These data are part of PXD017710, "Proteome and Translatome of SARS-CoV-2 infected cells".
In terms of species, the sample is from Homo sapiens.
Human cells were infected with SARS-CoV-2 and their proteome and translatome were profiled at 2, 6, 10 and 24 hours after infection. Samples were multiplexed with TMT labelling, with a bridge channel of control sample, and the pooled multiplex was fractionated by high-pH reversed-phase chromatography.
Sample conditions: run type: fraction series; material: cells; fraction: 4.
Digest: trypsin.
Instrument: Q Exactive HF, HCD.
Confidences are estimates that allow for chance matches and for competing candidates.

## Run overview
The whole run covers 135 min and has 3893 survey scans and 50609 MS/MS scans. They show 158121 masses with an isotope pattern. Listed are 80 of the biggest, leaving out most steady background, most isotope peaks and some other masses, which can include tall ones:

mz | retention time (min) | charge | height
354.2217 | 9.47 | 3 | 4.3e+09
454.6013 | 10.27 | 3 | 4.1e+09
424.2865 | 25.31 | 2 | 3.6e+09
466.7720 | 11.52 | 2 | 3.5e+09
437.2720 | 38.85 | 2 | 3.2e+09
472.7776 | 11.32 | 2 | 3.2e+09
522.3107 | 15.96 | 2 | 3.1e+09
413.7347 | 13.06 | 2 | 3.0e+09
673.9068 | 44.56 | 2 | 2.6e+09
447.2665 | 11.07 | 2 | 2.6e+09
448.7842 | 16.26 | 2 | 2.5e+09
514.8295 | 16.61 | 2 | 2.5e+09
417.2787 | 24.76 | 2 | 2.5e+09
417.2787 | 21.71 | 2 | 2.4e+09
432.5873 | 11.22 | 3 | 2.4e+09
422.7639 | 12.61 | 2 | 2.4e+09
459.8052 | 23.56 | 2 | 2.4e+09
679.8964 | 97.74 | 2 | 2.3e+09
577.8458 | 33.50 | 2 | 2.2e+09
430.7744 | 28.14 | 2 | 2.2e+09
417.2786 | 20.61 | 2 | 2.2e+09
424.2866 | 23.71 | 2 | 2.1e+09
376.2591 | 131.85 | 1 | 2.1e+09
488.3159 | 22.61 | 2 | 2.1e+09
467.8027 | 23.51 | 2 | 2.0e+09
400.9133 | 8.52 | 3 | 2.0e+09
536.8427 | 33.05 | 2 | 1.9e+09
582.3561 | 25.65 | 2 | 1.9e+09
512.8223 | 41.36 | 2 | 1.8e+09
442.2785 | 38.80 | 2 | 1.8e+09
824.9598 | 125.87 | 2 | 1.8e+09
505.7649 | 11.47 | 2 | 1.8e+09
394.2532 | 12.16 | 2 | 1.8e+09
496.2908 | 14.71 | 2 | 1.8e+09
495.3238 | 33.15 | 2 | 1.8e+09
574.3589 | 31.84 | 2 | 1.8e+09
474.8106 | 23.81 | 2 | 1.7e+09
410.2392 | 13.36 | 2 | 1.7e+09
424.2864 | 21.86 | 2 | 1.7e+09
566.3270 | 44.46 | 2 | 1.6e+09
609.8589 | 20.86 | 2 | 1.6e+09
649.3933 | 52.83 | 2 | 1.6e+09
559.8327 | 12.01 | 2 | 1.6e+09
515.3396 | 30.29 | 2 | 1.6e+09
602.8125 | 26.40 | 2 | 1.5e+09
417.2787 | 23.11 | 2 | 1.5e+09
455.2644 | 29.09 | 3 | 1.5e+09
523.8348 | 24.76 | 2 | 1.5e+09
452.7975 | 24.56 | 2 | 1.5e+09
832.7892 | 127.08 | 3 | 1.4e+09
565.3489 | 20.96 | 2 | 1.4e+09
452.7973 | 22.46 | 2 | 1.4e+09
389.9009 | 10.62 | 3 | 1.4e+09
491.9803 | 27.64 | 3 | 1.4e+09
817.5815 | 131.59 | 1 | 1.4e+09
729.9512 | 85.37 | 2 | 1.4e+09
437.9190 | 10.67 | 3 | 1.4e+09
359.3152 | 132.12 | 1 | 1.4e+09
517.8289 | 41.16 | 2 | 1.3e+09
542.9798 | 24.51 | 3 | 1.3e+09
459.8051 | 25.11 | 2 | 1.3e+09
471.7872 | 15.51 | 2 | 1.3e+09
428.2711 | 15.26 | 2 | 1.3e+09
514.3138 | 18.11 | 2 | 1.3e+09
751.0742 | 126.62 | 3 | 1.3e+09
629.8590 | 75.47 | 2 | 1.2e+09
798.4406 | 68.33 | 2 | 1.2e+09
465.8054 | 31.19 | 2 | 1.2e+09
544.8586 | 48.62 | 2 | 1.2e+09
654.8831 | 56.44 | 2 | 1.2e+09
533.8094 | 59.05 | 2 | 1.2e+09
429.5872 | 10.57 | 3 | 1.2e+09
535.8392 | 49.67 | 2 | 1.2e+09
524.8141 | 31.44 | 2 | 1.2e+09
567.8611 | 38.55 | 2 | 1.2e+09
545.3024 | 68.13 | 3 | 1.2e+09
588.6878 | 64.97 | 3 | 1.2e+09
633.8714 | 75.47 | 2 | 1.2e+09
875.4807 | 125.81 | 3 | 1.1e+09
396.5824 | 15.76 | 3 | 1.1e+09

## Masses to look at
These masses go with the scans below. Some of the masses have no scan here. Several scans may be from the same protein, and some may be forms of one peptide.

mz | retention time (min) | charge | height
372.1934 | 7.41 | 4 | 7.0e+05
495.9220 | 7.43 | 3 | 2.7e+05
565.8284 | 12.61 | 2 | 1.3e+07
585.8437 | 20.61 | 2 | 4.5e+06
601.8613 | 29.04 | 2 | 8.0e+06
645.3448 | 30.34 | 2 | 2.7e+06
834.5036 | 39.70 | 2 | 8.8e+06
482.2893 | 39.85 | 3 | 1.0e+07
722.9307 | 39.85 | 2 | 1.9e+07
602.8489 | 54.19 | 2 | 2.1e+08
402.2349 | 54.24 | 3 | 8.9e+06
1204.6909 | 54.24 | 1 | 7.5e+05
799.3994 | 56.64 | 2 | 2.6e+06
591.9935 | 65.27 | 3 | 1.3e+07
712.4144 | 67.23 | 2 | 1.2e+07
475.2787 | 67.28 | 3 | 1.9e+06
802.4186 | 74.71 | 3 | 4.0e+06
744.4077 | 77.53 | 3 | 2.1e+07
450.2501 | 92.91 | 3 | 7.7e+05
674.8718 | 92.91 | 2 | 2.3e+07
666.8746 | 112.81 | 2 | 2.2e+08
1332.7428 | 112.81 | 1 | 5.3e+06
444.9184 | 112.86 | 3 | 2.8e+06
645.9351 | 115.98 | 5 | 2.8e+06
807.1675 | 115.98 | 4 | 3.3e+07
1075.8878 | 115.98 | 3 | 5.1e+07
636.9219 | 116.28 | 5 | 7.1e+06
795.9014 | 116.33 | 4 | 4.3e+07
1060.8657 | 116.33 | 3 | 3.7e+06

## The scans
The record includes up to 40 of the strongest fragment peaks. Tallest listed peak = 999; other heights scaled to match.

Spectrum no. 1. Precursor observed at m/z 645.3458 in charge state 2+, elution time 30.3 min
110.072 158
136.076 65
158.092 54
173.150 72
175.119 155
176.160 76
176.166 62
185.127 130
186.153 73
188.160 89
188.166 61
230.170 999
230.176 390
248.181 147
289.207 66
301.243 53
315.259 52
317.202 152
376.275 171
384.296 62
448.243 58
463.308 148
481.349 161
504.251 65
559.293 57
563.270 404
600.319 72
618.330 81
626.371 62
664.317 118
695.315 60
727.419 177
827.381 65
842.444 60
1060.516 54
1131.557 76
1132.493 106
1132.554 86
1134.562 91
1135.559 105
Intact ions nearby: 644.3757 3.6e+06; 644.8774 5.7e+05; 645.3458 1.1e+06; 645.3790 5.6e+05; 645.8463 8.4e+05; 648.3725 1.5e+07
Fragment assignments: 376.275: y1, 463.308: y2, 626.371: y3, 727.419: y4, 842.444: y5, 317.202: b1, 448.243: b2, 563.270: b3, 664.317: b4, 827.381: b5, 289.207: a1, 136.076: Y immonium, 230.170: cleaved tag
Rank 1: (+229.16)-SMDTYSK(+229.16)
Certainty: 0.99
Other possibilities: none
Source protein: Guided entry of tail-anchored proteins factor CAMLG (CAMLG, P49069)

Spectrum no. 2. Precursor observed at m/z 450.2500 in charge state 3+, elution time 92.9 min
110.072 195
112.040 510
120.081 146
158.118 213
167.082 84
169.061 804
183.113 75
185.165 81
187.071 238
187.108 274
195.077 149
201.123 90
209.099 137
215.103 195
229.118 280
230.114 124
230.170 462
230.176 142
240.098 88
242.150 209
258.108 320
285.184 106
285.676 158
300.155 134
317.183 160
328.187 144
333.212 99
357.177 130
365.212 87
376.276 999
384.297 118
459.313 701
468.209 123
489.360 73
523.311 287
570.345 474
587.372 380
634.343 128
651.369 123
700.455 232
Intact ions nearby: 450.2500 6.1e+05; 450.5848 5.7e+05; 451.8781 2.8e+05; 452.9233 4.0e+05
Fragment assignments: 376.276: y1, 523.311: y2, 651.369: y3, 187.071: b2, 258.108: b3, 459.313: y2-64, 587.372: y3-64, 634.343: y3-17, 700.455: y4-64, 169.061: b2-18, 240.098: b3-18, 468.209: b5-18, 230.114: a3, 242.150: internal GAL, 300.155: internal ALD, 328.187: internal LDV, 357.177: internal GALD, 230.170: cleaved tag
Rank 1: (+42.01)-SGALDVLQM(+15.99)K(+229.16)
Certainty: 0.99
Other possibilities: none
Source protein: Small ribosomal subunit protein uS2B (RPSA2, A0A8I5KQE6) (or a close relative)

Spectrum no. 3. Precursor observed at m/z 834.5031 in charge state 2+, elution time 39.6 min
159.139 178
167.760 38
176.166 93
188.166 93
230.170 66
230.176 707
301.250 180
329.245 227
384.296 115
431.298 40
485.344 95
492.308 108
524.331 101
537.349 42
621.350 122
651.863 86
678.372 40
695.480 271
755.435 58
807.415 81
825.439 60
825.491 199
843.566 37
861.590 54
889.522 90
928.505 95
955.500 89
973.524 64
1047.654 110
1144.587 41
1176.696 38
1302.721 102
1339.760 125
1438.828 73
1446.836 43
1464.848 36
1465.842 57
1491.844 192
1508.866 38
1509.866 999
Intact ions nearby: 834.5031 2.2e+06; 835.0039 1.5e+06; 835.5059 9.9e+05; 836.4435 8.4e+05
Fragment assignments: no ion series assigned
Rank 1: unknown

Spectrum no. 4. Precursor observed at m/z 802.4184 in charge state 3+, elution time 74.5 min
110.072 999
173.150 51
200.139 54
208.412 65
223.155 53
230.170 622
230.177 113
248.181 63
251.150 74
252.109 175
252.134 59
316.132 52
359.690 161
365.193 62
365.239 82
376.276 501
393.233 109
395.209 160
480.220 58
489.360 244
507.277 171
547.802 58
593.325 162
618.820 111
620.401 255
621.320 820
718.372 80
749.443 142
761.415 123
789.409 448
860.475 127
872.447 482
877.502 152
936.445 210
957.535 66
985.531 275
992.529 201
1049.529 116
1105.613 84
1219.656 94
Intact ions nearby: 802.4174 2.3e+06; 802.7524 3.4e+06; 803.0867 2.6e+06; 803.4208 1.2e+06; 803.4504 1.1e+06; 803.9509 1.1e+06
Fragment assignments: 376.276: y1, 489.360: y2, 620.401: y3, 749.443: y4, 877.502: y5, 992.529: y6, 1105.613: y7, 1219.656: y8, 393.233: b1, 507.277: b2, 621.320: b3, 718.372: b4, 789.409: b5, 936.445: b6, 1049.529: b7, 860.475: y5-17, 872.447: b6-64, 985.531: b7-64, 365.239: a1, 593.325: a3, 761.415: a5, 223.155: internal LH-28, 251.150: internal LH, 252.109: internal HN, 316.132: internal PAM(+15.99), 365.193: internal LHN, 480.220: internal HNID, 110.072: H immonium, 230.170: cleaved tag
Rank 1: (+229.16)-YNNPAM(+15.99)LHNIDQEMLK(+229.16)
Certainty: 0.99
Other possibilities: none
Source protein: COP9 signalosome complex subunit 3 (COPS3, Q9UNS2)

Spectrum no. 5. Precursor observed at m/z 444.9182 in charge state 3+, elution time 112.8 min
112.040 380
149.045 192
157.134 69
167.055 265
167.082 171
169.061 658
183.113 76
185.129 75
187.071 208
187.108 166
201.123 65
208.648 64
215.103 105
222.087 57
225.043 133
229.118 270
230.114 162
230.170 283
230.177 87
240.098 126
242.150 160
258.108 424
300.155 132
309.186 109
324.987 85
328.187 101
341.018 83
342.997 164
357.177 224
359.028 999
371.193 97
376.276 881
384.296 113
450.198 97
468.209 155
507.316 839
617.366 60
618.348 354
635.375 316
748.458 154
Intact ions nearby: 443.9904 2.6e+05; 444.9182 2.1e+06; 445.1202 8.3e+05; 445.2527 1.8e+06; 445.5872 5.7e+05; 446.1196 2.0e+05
Against scan 2, this peptide measures about 16.00 Da lighter. The peaks in common include scan 2's b2, b3 and y1. Moved by the same mass: that scan's y2 to 507.316, y3 to 635.375.
Fragment assignments: 376.276: y1, 507.316: y2, 635.375: y3, 748.458: y4, 187.071: b2, 258.108: b3, 371.193: b4, 617.366: y3-18, 618.348: y3-17, 169.061: b2-18, 240.098: b3-18, 468.209: b5-18, 230.114: a3, 157.134: internal AL-28, 185.129: internal AL, 187.108: internal DV-28, 201.123: internal LD-28, 215.103: internal DV, 229.118: internal LD, 242.150: internal LQ, 300.155: internal ALD, 328.187: internal LDV, 357.177: internal GALD, 230.170: cleaved tag
Rank 1: (+42.01)-SGALDVLQMK(+229.16)
Certainty: 0.99
Other possibilities: none
Source protein: Small ribosomal subunit protein uS2B (RPSA2, A0A8I5KQE6) (or a close relative)

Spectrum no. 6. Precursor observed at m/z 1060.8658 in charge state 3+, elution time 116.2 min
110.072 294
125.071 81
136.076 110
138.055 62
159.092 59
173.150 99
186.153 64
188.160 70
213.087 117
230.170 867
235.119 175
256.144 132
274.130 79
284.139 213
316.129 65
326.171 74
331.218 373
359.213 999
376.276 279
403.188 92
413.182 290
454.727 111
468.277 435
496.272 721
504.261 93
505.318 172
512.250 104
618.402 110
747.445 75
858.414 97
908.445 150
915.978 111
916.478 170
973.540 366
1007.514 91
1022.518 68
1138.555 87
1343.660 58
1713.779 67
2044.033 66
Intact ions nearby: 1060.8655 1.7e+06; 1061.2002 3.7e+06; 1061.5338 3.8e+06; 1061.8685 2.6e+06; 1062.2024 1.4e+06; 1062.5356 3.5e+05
Fragment assignments: 376.276: y1, 505.318: y2, 618.402: y3, 747.445: y4, 973.540: y6, 915.978: y12^2, 359.213: b1, 496.272: b2, 908.445: b5, 454.727: b5^2, 1007.514: b6, 504.261: b6^2, 1138.555: b7, 331.218: a1, 468.277: a2, 213.087: internal PD, 235.119: internal HP, 256.144: internal PW-28, 284.139: internal PW, 316.129: internal WE, 326.171: internal PDL, 413.182: internal PWE, 512.250: internal PWEV, 110.072: H immonium, 136.076: Y immonium, 159.092: W immonium, 230.170: cleaved tag, 916.478: y12^2 M+1
Rank 1: (+229.16)-EHPWEVMPDLYFYRDPEEIEK(+229.16)
Certainty: 0.99
Other possibilities: none
Source protein: Small ribosomal subunit protein uS2B (RPSA2, A0A8I5KQE6) (or a close relative)

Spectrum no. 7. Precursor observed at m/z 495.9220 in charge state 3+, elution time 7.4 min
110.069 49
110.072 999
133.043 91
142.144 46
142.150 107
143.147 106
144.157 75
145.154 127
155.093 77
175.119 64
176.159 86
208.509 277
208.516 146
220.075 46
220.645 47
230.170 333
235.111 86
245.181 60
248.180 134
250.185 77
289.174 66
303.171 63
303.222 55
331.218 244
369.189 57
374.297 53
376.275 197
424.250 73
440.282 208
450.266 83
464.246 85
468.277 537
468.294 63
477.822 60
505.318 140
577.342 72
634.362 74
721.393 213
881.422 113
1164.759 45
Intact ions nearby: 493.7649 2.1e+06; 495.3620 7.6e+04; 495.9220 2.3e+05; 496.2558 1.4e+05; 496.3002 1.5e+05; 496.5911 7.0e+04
Fragment assignments: 376.275: y1, 505.318: y2, 634.362: y3, 721.393: y4, 881.422: y5, 331.218: b1, 468.277: b2, 303.171: b3^2, 450.266: b2-18, 303.222: a1, 440.282: a2, 577.342: a3, 110.072: H immonium, 133.043: C(cam) immonium, 230.170: cleaved tag
Rank 1: (+229.16)-THHC(+57.02)SEEK(+229.16)
Certainty: 0.99
Other possibilities: none
Source protein: Peptidyl-prolyl cis-trans isomerase-like 4 (PPIL4, Q8WUA2)

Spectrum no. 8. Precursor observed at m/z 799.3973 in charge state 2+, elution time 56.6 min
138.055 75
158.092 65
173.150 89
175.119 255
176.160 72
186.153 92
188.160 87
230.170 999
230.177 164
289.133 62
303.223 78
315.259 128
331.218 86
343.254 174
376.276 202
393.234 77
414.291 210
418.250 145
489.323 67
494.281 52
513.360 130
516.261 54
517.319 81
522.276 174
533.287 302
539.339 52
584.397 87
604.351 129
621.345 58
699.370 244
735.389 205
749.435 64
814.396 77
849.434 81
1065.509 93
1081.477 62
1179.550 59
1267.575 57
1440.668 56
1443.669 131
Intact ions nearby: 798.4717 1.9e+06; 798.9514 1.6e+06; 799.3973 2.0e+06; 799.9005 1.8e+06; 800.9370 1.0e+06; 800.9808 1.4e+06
Fragment assignments: 175.119: y1, 533.287: y4, 1081.477: y9, 1267.575: y11, 331.218: b1, 418.250: b2, 517.319: b3, 604.351: b4, 735.389: b5, 849.434: b6, 1065.509: b8, 1179.550: b9, 158.092: y1-17, 289.133: y2-17, 516.261: y4-17, 303.223: a1, 489.323: a3, 230.170: cleaved tag
Rank 1: (+229.16)-TSVSMNTDNLMR
Certainty: 0.99
Other possibilities: none
Source protein: DNA-directed RNA polymerase I subunit RPA2 (POLR1B, Q9H9Y6)

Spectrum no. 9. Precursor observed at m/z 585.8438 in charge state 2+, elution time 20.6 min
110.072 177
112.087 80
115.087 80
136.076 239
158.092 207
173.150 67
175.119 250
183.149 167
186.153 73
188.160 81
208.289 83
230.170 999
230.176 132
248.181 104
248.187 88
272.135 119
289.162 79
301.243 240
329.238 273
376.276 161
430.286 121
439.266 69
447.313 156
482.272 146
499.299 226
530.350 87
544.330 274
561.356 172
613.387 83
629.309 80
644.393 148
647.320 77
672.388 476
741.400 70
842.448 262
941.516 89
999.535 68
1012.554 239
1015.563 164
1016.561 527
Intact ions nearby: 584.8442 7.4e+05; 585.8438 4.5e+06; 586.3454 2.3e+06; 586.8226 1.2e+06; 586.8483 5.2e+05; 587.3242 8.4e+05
Fragment assignments: 175.119: y1, 289.162: y3, 499.299: y5, 741.400: y7, 842.448: y8, 329.238: b1, 430.286: b2, 544.330: b3, 672.388: b4, 158.092: y1-17, 272.135: y3-17, 482.272: y5-17, 301.243: a1, 644.393: a4, 112.087: R-17 immonium, 230.170: cleaved tag
Rank 1: (+229.16)-VTNQPIGGR
Certainty: 0.99
Other possibilities: none
Source protein: DNA-directed RNA polymerase I subunit RPA2 (POLR1B, Q9H9Y6)

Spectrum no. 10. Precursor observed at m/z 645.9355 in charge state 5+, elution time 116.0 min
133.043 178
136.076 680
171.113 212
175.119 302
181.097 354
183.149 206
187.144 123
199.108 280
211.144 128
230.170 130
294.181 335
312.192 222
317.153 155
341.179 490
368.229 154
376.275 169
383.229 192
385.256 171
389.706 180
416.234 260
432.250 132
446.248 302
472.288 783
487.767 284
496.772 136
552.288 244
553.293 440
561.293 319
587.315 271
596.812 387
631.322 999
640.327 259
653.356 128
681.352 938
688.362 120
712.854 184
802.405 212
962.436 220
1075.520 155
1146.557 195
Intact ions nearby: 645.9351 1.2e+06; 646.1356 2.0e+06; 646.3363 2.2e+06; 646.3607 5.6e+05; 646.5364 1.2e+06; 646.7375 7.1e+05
Fragment assignments: 175.119: y1, 385.256: y3, 472.288: y4, 587.315: y5, 688.362: y6, 802.405: y7, 962.436: y8, 1075.520: y9, 1146.557: y10, 416.234: b2, 553.293: b3, 681.352: b4, 341.179: b4^2, 389.706: b5^2, 446.248: b6^2, 496.772: b7^2, 561.293: b8^2, 596.812: b9^2, 640.327: b10^2, 368.229: y3-17, 487.767: b7-18^2, 552.288: b8-18^2, 631.322: b10-18^2, 712.854: b11-18^2, 653.356: a4, 171.113: internal PT-28, 181.097: internal PT-18, 183.149: internal PL-28, 199.108: internal PT, 211.144: internal PL, 294.181: internal PLT-18, 312.192: internal PLT, 383.229: internal PTIA, 133.043: C(cam) immonium, 136.076: Y immonium, 230.170: cleaved tag
Rank 1: (+229.16)-ADHQPLTEASYVNLPTIALC(+57.02)NTDSPLR
Certainty: 0.99
Other possibilities: none
Source protein: Small ribosomal subunit protein uS2B (RPSA2, A0A8I5KQE6) (or a close relative)

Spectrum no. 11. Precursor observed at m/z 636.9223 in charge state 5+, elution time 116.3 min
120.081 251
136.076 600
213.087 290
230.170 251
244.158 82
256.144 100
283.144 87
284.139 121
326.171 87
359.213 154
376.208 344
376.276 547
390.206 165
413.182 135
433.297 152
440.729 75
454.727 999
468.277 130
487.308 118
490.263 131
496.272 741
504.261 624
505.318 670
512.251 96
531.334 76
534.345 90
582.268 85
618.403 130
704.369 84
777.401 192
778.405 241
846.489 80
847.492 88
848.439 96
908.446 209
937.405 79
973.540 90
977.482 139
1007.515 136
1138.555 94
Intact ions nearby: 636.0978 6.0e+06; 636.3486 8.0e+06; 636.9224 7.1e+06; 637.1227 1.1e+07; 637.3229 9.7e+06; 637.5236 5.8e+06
Same neutral mass as scan 6, at another charge and at about the same time. Recurring here: that scan's b5^2, b6, b6^2, b7, y1, y2, y3 and y6.
Fragment assignments: 376.276: y1, 505.318: y2, 618.403: y3, 973.540: y6, 704.369: y9^2, 359.213: b1, 496.272: b2, 390.206: b4^2, 908.446: b5, 454.727: b5^2, 1007.515: b6, 504.261: b6^2, 1138.555: b7, 487.308: y2-18, 244.158: y2-18^2, 468.277: a2, 213.087: internal PD, 256.144: internal PW-28, 284.139: internal PW, 326.171: internal PDL, 413.182: internal PWE, 512.251: internal PWEV, 582.268: internal FYRD, 120.081: F immonium, 136.076: Y immonium, 230.170: cleaved tag
Rank 1: (+229.16)-EHPWEVMPDLYFYRDPEEIEK(+229.16)
Certainty: 0.99
Other possibilities: none
Source protein: Small ribosomal subunit protein uS2B (RPSA2, A0A8I5KQE6) (or a close relative)

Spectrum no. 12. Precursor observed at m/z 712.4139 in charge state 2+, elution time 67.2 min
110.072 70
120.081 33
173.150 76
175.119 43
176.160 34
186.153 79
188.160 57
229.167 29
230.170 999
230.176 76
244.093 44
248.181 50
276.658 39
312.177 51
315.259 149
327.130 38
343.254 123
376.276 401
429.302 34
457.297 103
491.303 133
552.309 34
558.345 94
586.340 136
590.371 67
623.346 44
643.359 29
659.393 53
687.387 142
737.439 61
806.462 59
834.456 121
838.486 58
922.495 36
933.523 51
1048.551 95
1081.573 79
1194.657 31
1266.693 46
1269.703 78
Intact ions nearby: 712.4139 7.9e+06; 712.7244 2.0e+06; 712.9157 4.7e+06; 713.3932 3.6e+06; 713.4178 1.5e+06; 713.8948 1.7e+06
Fragment assignments: 376.276: y1, 491.303: y2, 590.371: y3, 737.439: y4, 838.486: y5, 1081.573: y7, 343.254: b1, 457.297: b2, 586.340: b3, 687.387: b4, 834.456: b5, 933.523: b6, 1048.551: b7, 315.259: a1, 429.302: a2, 558.345: a3, 659.393: a4, 806.462: a5, 244.093: internal NE, 120.081: F immonium, 230.170: cleaved tag
Rank 1: (+229.16)-INETFVDK(+229.16)
Certainty: 0.99
Other possibilities: none
Source protein: Peptidyl-prolyl cis-trans isomerase-like 4 (PPIL4, Q8WUA2)

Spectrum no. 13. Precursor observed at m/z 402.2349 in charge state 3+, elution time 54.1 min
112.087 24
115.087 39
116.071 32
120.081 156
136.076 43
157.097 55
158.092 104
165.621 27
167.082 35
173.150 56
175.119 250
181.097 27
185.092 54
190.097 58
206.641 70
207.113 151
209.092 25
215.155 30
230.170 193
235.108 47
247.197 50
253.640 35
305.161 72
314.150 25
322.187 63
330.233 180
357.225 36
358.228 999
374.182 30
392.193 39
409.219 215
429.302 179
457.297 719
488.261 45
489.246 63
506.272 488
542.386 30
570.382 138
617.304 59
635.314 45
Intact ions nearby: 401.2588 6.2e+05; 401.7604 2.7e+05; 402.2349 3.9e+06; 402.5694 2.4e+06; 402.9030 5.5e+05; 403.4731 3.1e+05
Fragment assignments: 175.119: y1, 322.187: y2, 409.219: y3, 506.272: y4, 253.640: y4^2, 635.314: y5, 358.228: b1, 457.297: b2, 570.382: b3, 158.092: y1-17, 305.161: y2-17, 392.193: y3-17, 488.261: y4-18, 489.246: y4-17, 617.304: y5-18, 330.233: a1, 429.302: a2, 542.386: a3, 157.097: internal PS-28, 167.082: internal PS-18, 185.092: internal PS, 207.113: internal SF-28, 235.108: internal SF, 112.087: R-17 immonium, 120.081: F immonium, 230.170: cleaved tag
Rank 1: (+229.16)-QVLEPSFR
Certainty: 0.99
Other possibilities: none
Source protein: Elongation factor 1-gamma (EEF1G, P26641)

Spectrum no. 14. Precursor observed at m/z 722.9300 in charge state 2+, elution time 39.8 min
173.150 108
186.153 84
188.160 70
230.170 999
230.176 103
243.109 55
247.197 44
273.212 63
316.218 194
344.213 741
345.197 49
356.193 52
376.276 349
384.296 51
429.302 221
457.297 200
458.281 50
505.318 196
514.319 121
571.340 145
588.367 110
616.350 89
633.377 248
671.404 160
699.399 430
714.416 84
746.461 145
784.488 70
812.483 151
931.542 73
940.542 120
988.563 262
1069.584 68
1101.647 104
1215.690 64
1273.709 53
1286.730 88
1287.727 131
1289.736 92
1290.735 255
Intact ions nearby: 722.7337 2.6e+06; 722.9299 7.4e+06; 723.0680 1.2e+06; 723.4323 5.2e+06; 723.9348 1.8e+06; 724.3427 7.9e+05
Fragment assignments: 376.276: y1, 505.318: y2, 633.377: y3, 746.461: y4, 931.542: y6, 988.563: y7, 1101.647: y8, 344.213: b1, 457.297: b2, 514.319: b3, 571.340: b4, 699.399: b5, 812.483: b6, 940.542: b7, 1069.584: b8, 616.350: y3-17, 316.218: a1, 429.302: a2, 671.404: a5, 784.488: a6, 714.416: precursor-17^2, 243.109: internal GGQ, 356.193: internal IGGQ, 230.170: cleaved tag
Rank 1: (+229.16)-NIGGQIQEK(+229.16)
Certainty: 0.99
Other possibilities: none
Source protein: Protein unc-45 homolog A (UNC45A, Q9H3U1)

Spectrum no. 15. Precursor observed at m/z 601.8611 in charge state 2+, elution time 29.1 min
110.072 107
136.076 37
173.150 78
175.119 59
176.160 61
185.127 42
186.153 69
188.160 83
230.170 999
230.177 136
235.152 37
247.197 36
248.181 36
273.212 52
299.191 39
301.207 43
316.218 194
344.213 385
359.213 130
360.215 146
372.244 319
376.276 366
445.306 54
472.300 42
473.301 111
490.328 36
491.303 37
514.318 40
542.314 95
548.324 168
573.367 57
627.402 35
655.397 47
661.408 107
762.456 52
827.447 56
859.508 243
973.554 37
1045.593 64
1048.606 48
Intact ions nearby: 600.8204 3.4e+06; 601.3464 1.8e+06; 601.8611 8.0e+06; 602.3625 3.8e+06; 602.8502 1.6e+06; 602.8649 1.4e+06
Fragment assignments: 376.276: y1, 491.303: y2, 548.324: y3, 661.408: y4, 762.456: y5, 859.508: y6, 344.213: b1, 542.314: b3, 655.397: b4, 827.447: b6, 316.218: a1, 514.318: a3, 627.402: a4, 230.170: cleaved tag
Rank 1: (+229.16)-NPTIGDK(+229.16)
Certainty: 0.99
Other possibilities: none
Source protein: DNA-directed RNA polymerase I subunit RPA2 (POLR1B, Q9H9Y6)

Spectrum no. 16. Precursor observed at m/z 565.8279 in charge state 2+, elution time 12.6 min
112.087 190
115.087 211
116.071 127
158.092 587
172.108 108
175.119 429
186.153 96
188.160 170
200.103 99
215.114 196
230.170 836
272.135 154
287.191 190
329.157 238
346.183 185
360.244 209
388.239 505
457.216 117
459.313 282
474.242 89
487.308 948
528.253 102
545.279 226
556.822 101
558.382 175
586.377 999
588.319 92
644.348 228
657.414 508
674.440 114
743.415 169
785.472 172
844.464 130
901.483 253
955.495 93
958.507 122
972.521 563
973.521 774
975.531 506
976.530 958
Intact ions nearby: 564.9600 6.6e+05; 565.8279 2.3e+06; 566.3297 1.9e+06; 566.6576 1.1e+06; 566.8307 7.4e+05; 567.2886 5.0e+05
Fragment assignments: 175.119: y1, 346.183: y4, 474.242: y5, 545.279: y6, 644.348: y7, 743.415: y8, 844.464: y9, 287.191: b1, 388.239: b2, 487.308: b3, 586.377: b4, 657.414: b5, 785.472: b6, 158.092: y1-17, 215.114: y2-17, 272.135: y3-17, 329.157: y4-17, 457.216: y5-17, 528.253: y6-17, 360.244: a2, 459.313: a3, 558.382: a4, 556.822: precursor-18^2, 172.108: internal AQ-28, 200.103: internal AQ, 112.087: R-17 immonium, 230.170: cleaved tag
Rank 1: (+229.16)-GTVVAQGGGR
Certainty: 0.99
Other possibilities: none
Source protein: Protein unc-45 homolog A (UNC45A, Q9H3U1)

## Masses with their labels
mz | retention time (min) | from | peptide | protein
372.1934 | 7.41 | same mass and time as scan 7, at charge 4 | (+229.16)-THHC(+57.02)SEEK(+229.16) | PPIL4
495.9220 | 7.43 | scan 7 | (+229.16)-THHC(+57.02)SEEK(+229.16) | PPIL4
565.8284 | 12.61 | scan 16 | (+229.16)-GTVVAQGGGR | UNC45A
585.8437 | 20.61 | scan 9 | (+229.16)-VTNQPIGGR | POLR1B
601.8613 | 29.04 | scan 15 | (+229.16)-NPTIGDK(+229.16) | POLR1B
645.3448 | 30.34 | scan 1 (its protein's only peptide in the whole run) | (+229.16)-SMDTYSK(+229.16) | CAMLG (rests on one peptide)
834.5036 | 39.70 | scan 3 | no label | -
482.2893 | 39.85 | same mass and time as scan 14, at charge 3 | (+229.16)-NIGGQIQEK(+229.16) | UNC45A
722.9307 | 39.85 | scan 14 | (+229.16)-NIGGQIQEK(+229.16) | UNC45A
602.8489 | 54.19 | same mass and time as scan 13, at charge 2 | (+229.16)-QVLEPSFR | EEF1G
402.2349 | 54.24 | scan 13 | (+229.16)-QVLEPSFR | EEF1G
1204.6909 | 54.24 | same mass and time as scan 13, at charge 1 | (+229.16)-QVLEPSFR | EEF1G
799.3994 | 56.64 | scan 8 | (+229.16)-TSVSMNTDNLMR | POLR1B
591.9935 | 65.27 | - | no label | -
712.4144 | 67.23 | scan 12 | (+229.16)-INETFVDK(+229.16) | PPIL4
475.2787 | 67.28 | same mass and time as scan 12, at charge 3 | (+229.16)-INETFVDK(+229.16) | PPIL4
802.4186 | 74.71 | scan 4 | (+229.16)-YNNPAM(+15.99)LHNIDQEMLK(+229.16) | COPS3
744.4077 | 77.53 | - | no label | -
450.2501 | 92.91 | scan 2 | (+42.01)-SGALDVLQM(+15.99)K(+229.16) | RPSA2 (or a close relative)
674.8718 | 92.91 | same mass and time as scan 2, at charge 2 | (+42.01)-SGALDVLQM(+15.99)K(+229.16) | RPSA2 (or a close relative)
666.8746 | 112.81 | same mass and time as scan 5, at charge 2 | (+42.01)-SGALDVLQMK(+229.16) | RPSA2 (or a close relative)
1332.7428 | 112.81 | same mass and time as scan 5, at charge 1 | (+42.01)-SGALDVLQMK(+229.16) | RPSA2 (or a close relative)
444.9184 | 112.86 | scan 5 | (+42.01)-SGALDVLQMK(+229.16) | RPSA2 (or a close relative)
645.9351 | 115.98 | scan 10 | (+229.16)-ADHQPLTEASYVNLPTIALC(+57.02)NTDSPLR | RPSA2 (or a close relative)
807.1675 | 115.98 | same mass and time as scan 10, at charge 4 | (+229.16)-ADHQPLTEASYVNLPTIALC(+57.02)NTDSPLR | RPSA2 (or a close relative)
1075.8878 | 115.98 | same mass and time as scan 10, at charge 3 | (+229.16)-ADHQPLTEASYVNLPTIALC(+57.02)NTDSPLR | RPSA2 (or a close relative)
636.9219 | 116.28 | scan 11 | (+229.16)-EHPWEVMPDLYFYRDPEEIEK(+229.16) | RPSA2 (or a close relative)
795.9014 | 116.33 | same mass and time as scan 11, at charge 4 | (+229.16)-EHPWEVMPDLYFYRDPEEIEK(+229.16) | RPSA2 (or a close relative)
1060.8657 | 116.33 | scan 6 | (+229.16)-EHPWEVMPDLYFYRDPEEIEK(+229.16) | RPSA2 (or a close relative)

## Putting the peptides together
- Scans 2, 5, 6, 10 and 11: 3 peptides of Small ribosomal subunit protein uS2B (RPSA2, A0A8I5KQE6). These scans cover residues 2-11, 129-155 and 192-212 of its 295 residues. Each could also come from a close relative.
- Scans 7 and 12: 2 peptides of Peptidyl-prolyl cis-trans isomerase-like 4 (PPIL4, Q8WUA2). These scans cover residues 139-146 and 389-396 of its 492 residues.
- Scans 8, 9 and 15: 3 peptides of DNA-directed RNA polymerase I subunit RPA2 (POLR1B, Q9H9Y6). These scans cover residues 407-418, 876-882 and 1021-1029 of its 1135 residues.
- Scans 14 and 16: 2 peptides of Protein unc-45 homolog A (UNC45A, Q9H3U1). These scans cover residues 134-142 and 682-691 of its 944 residues.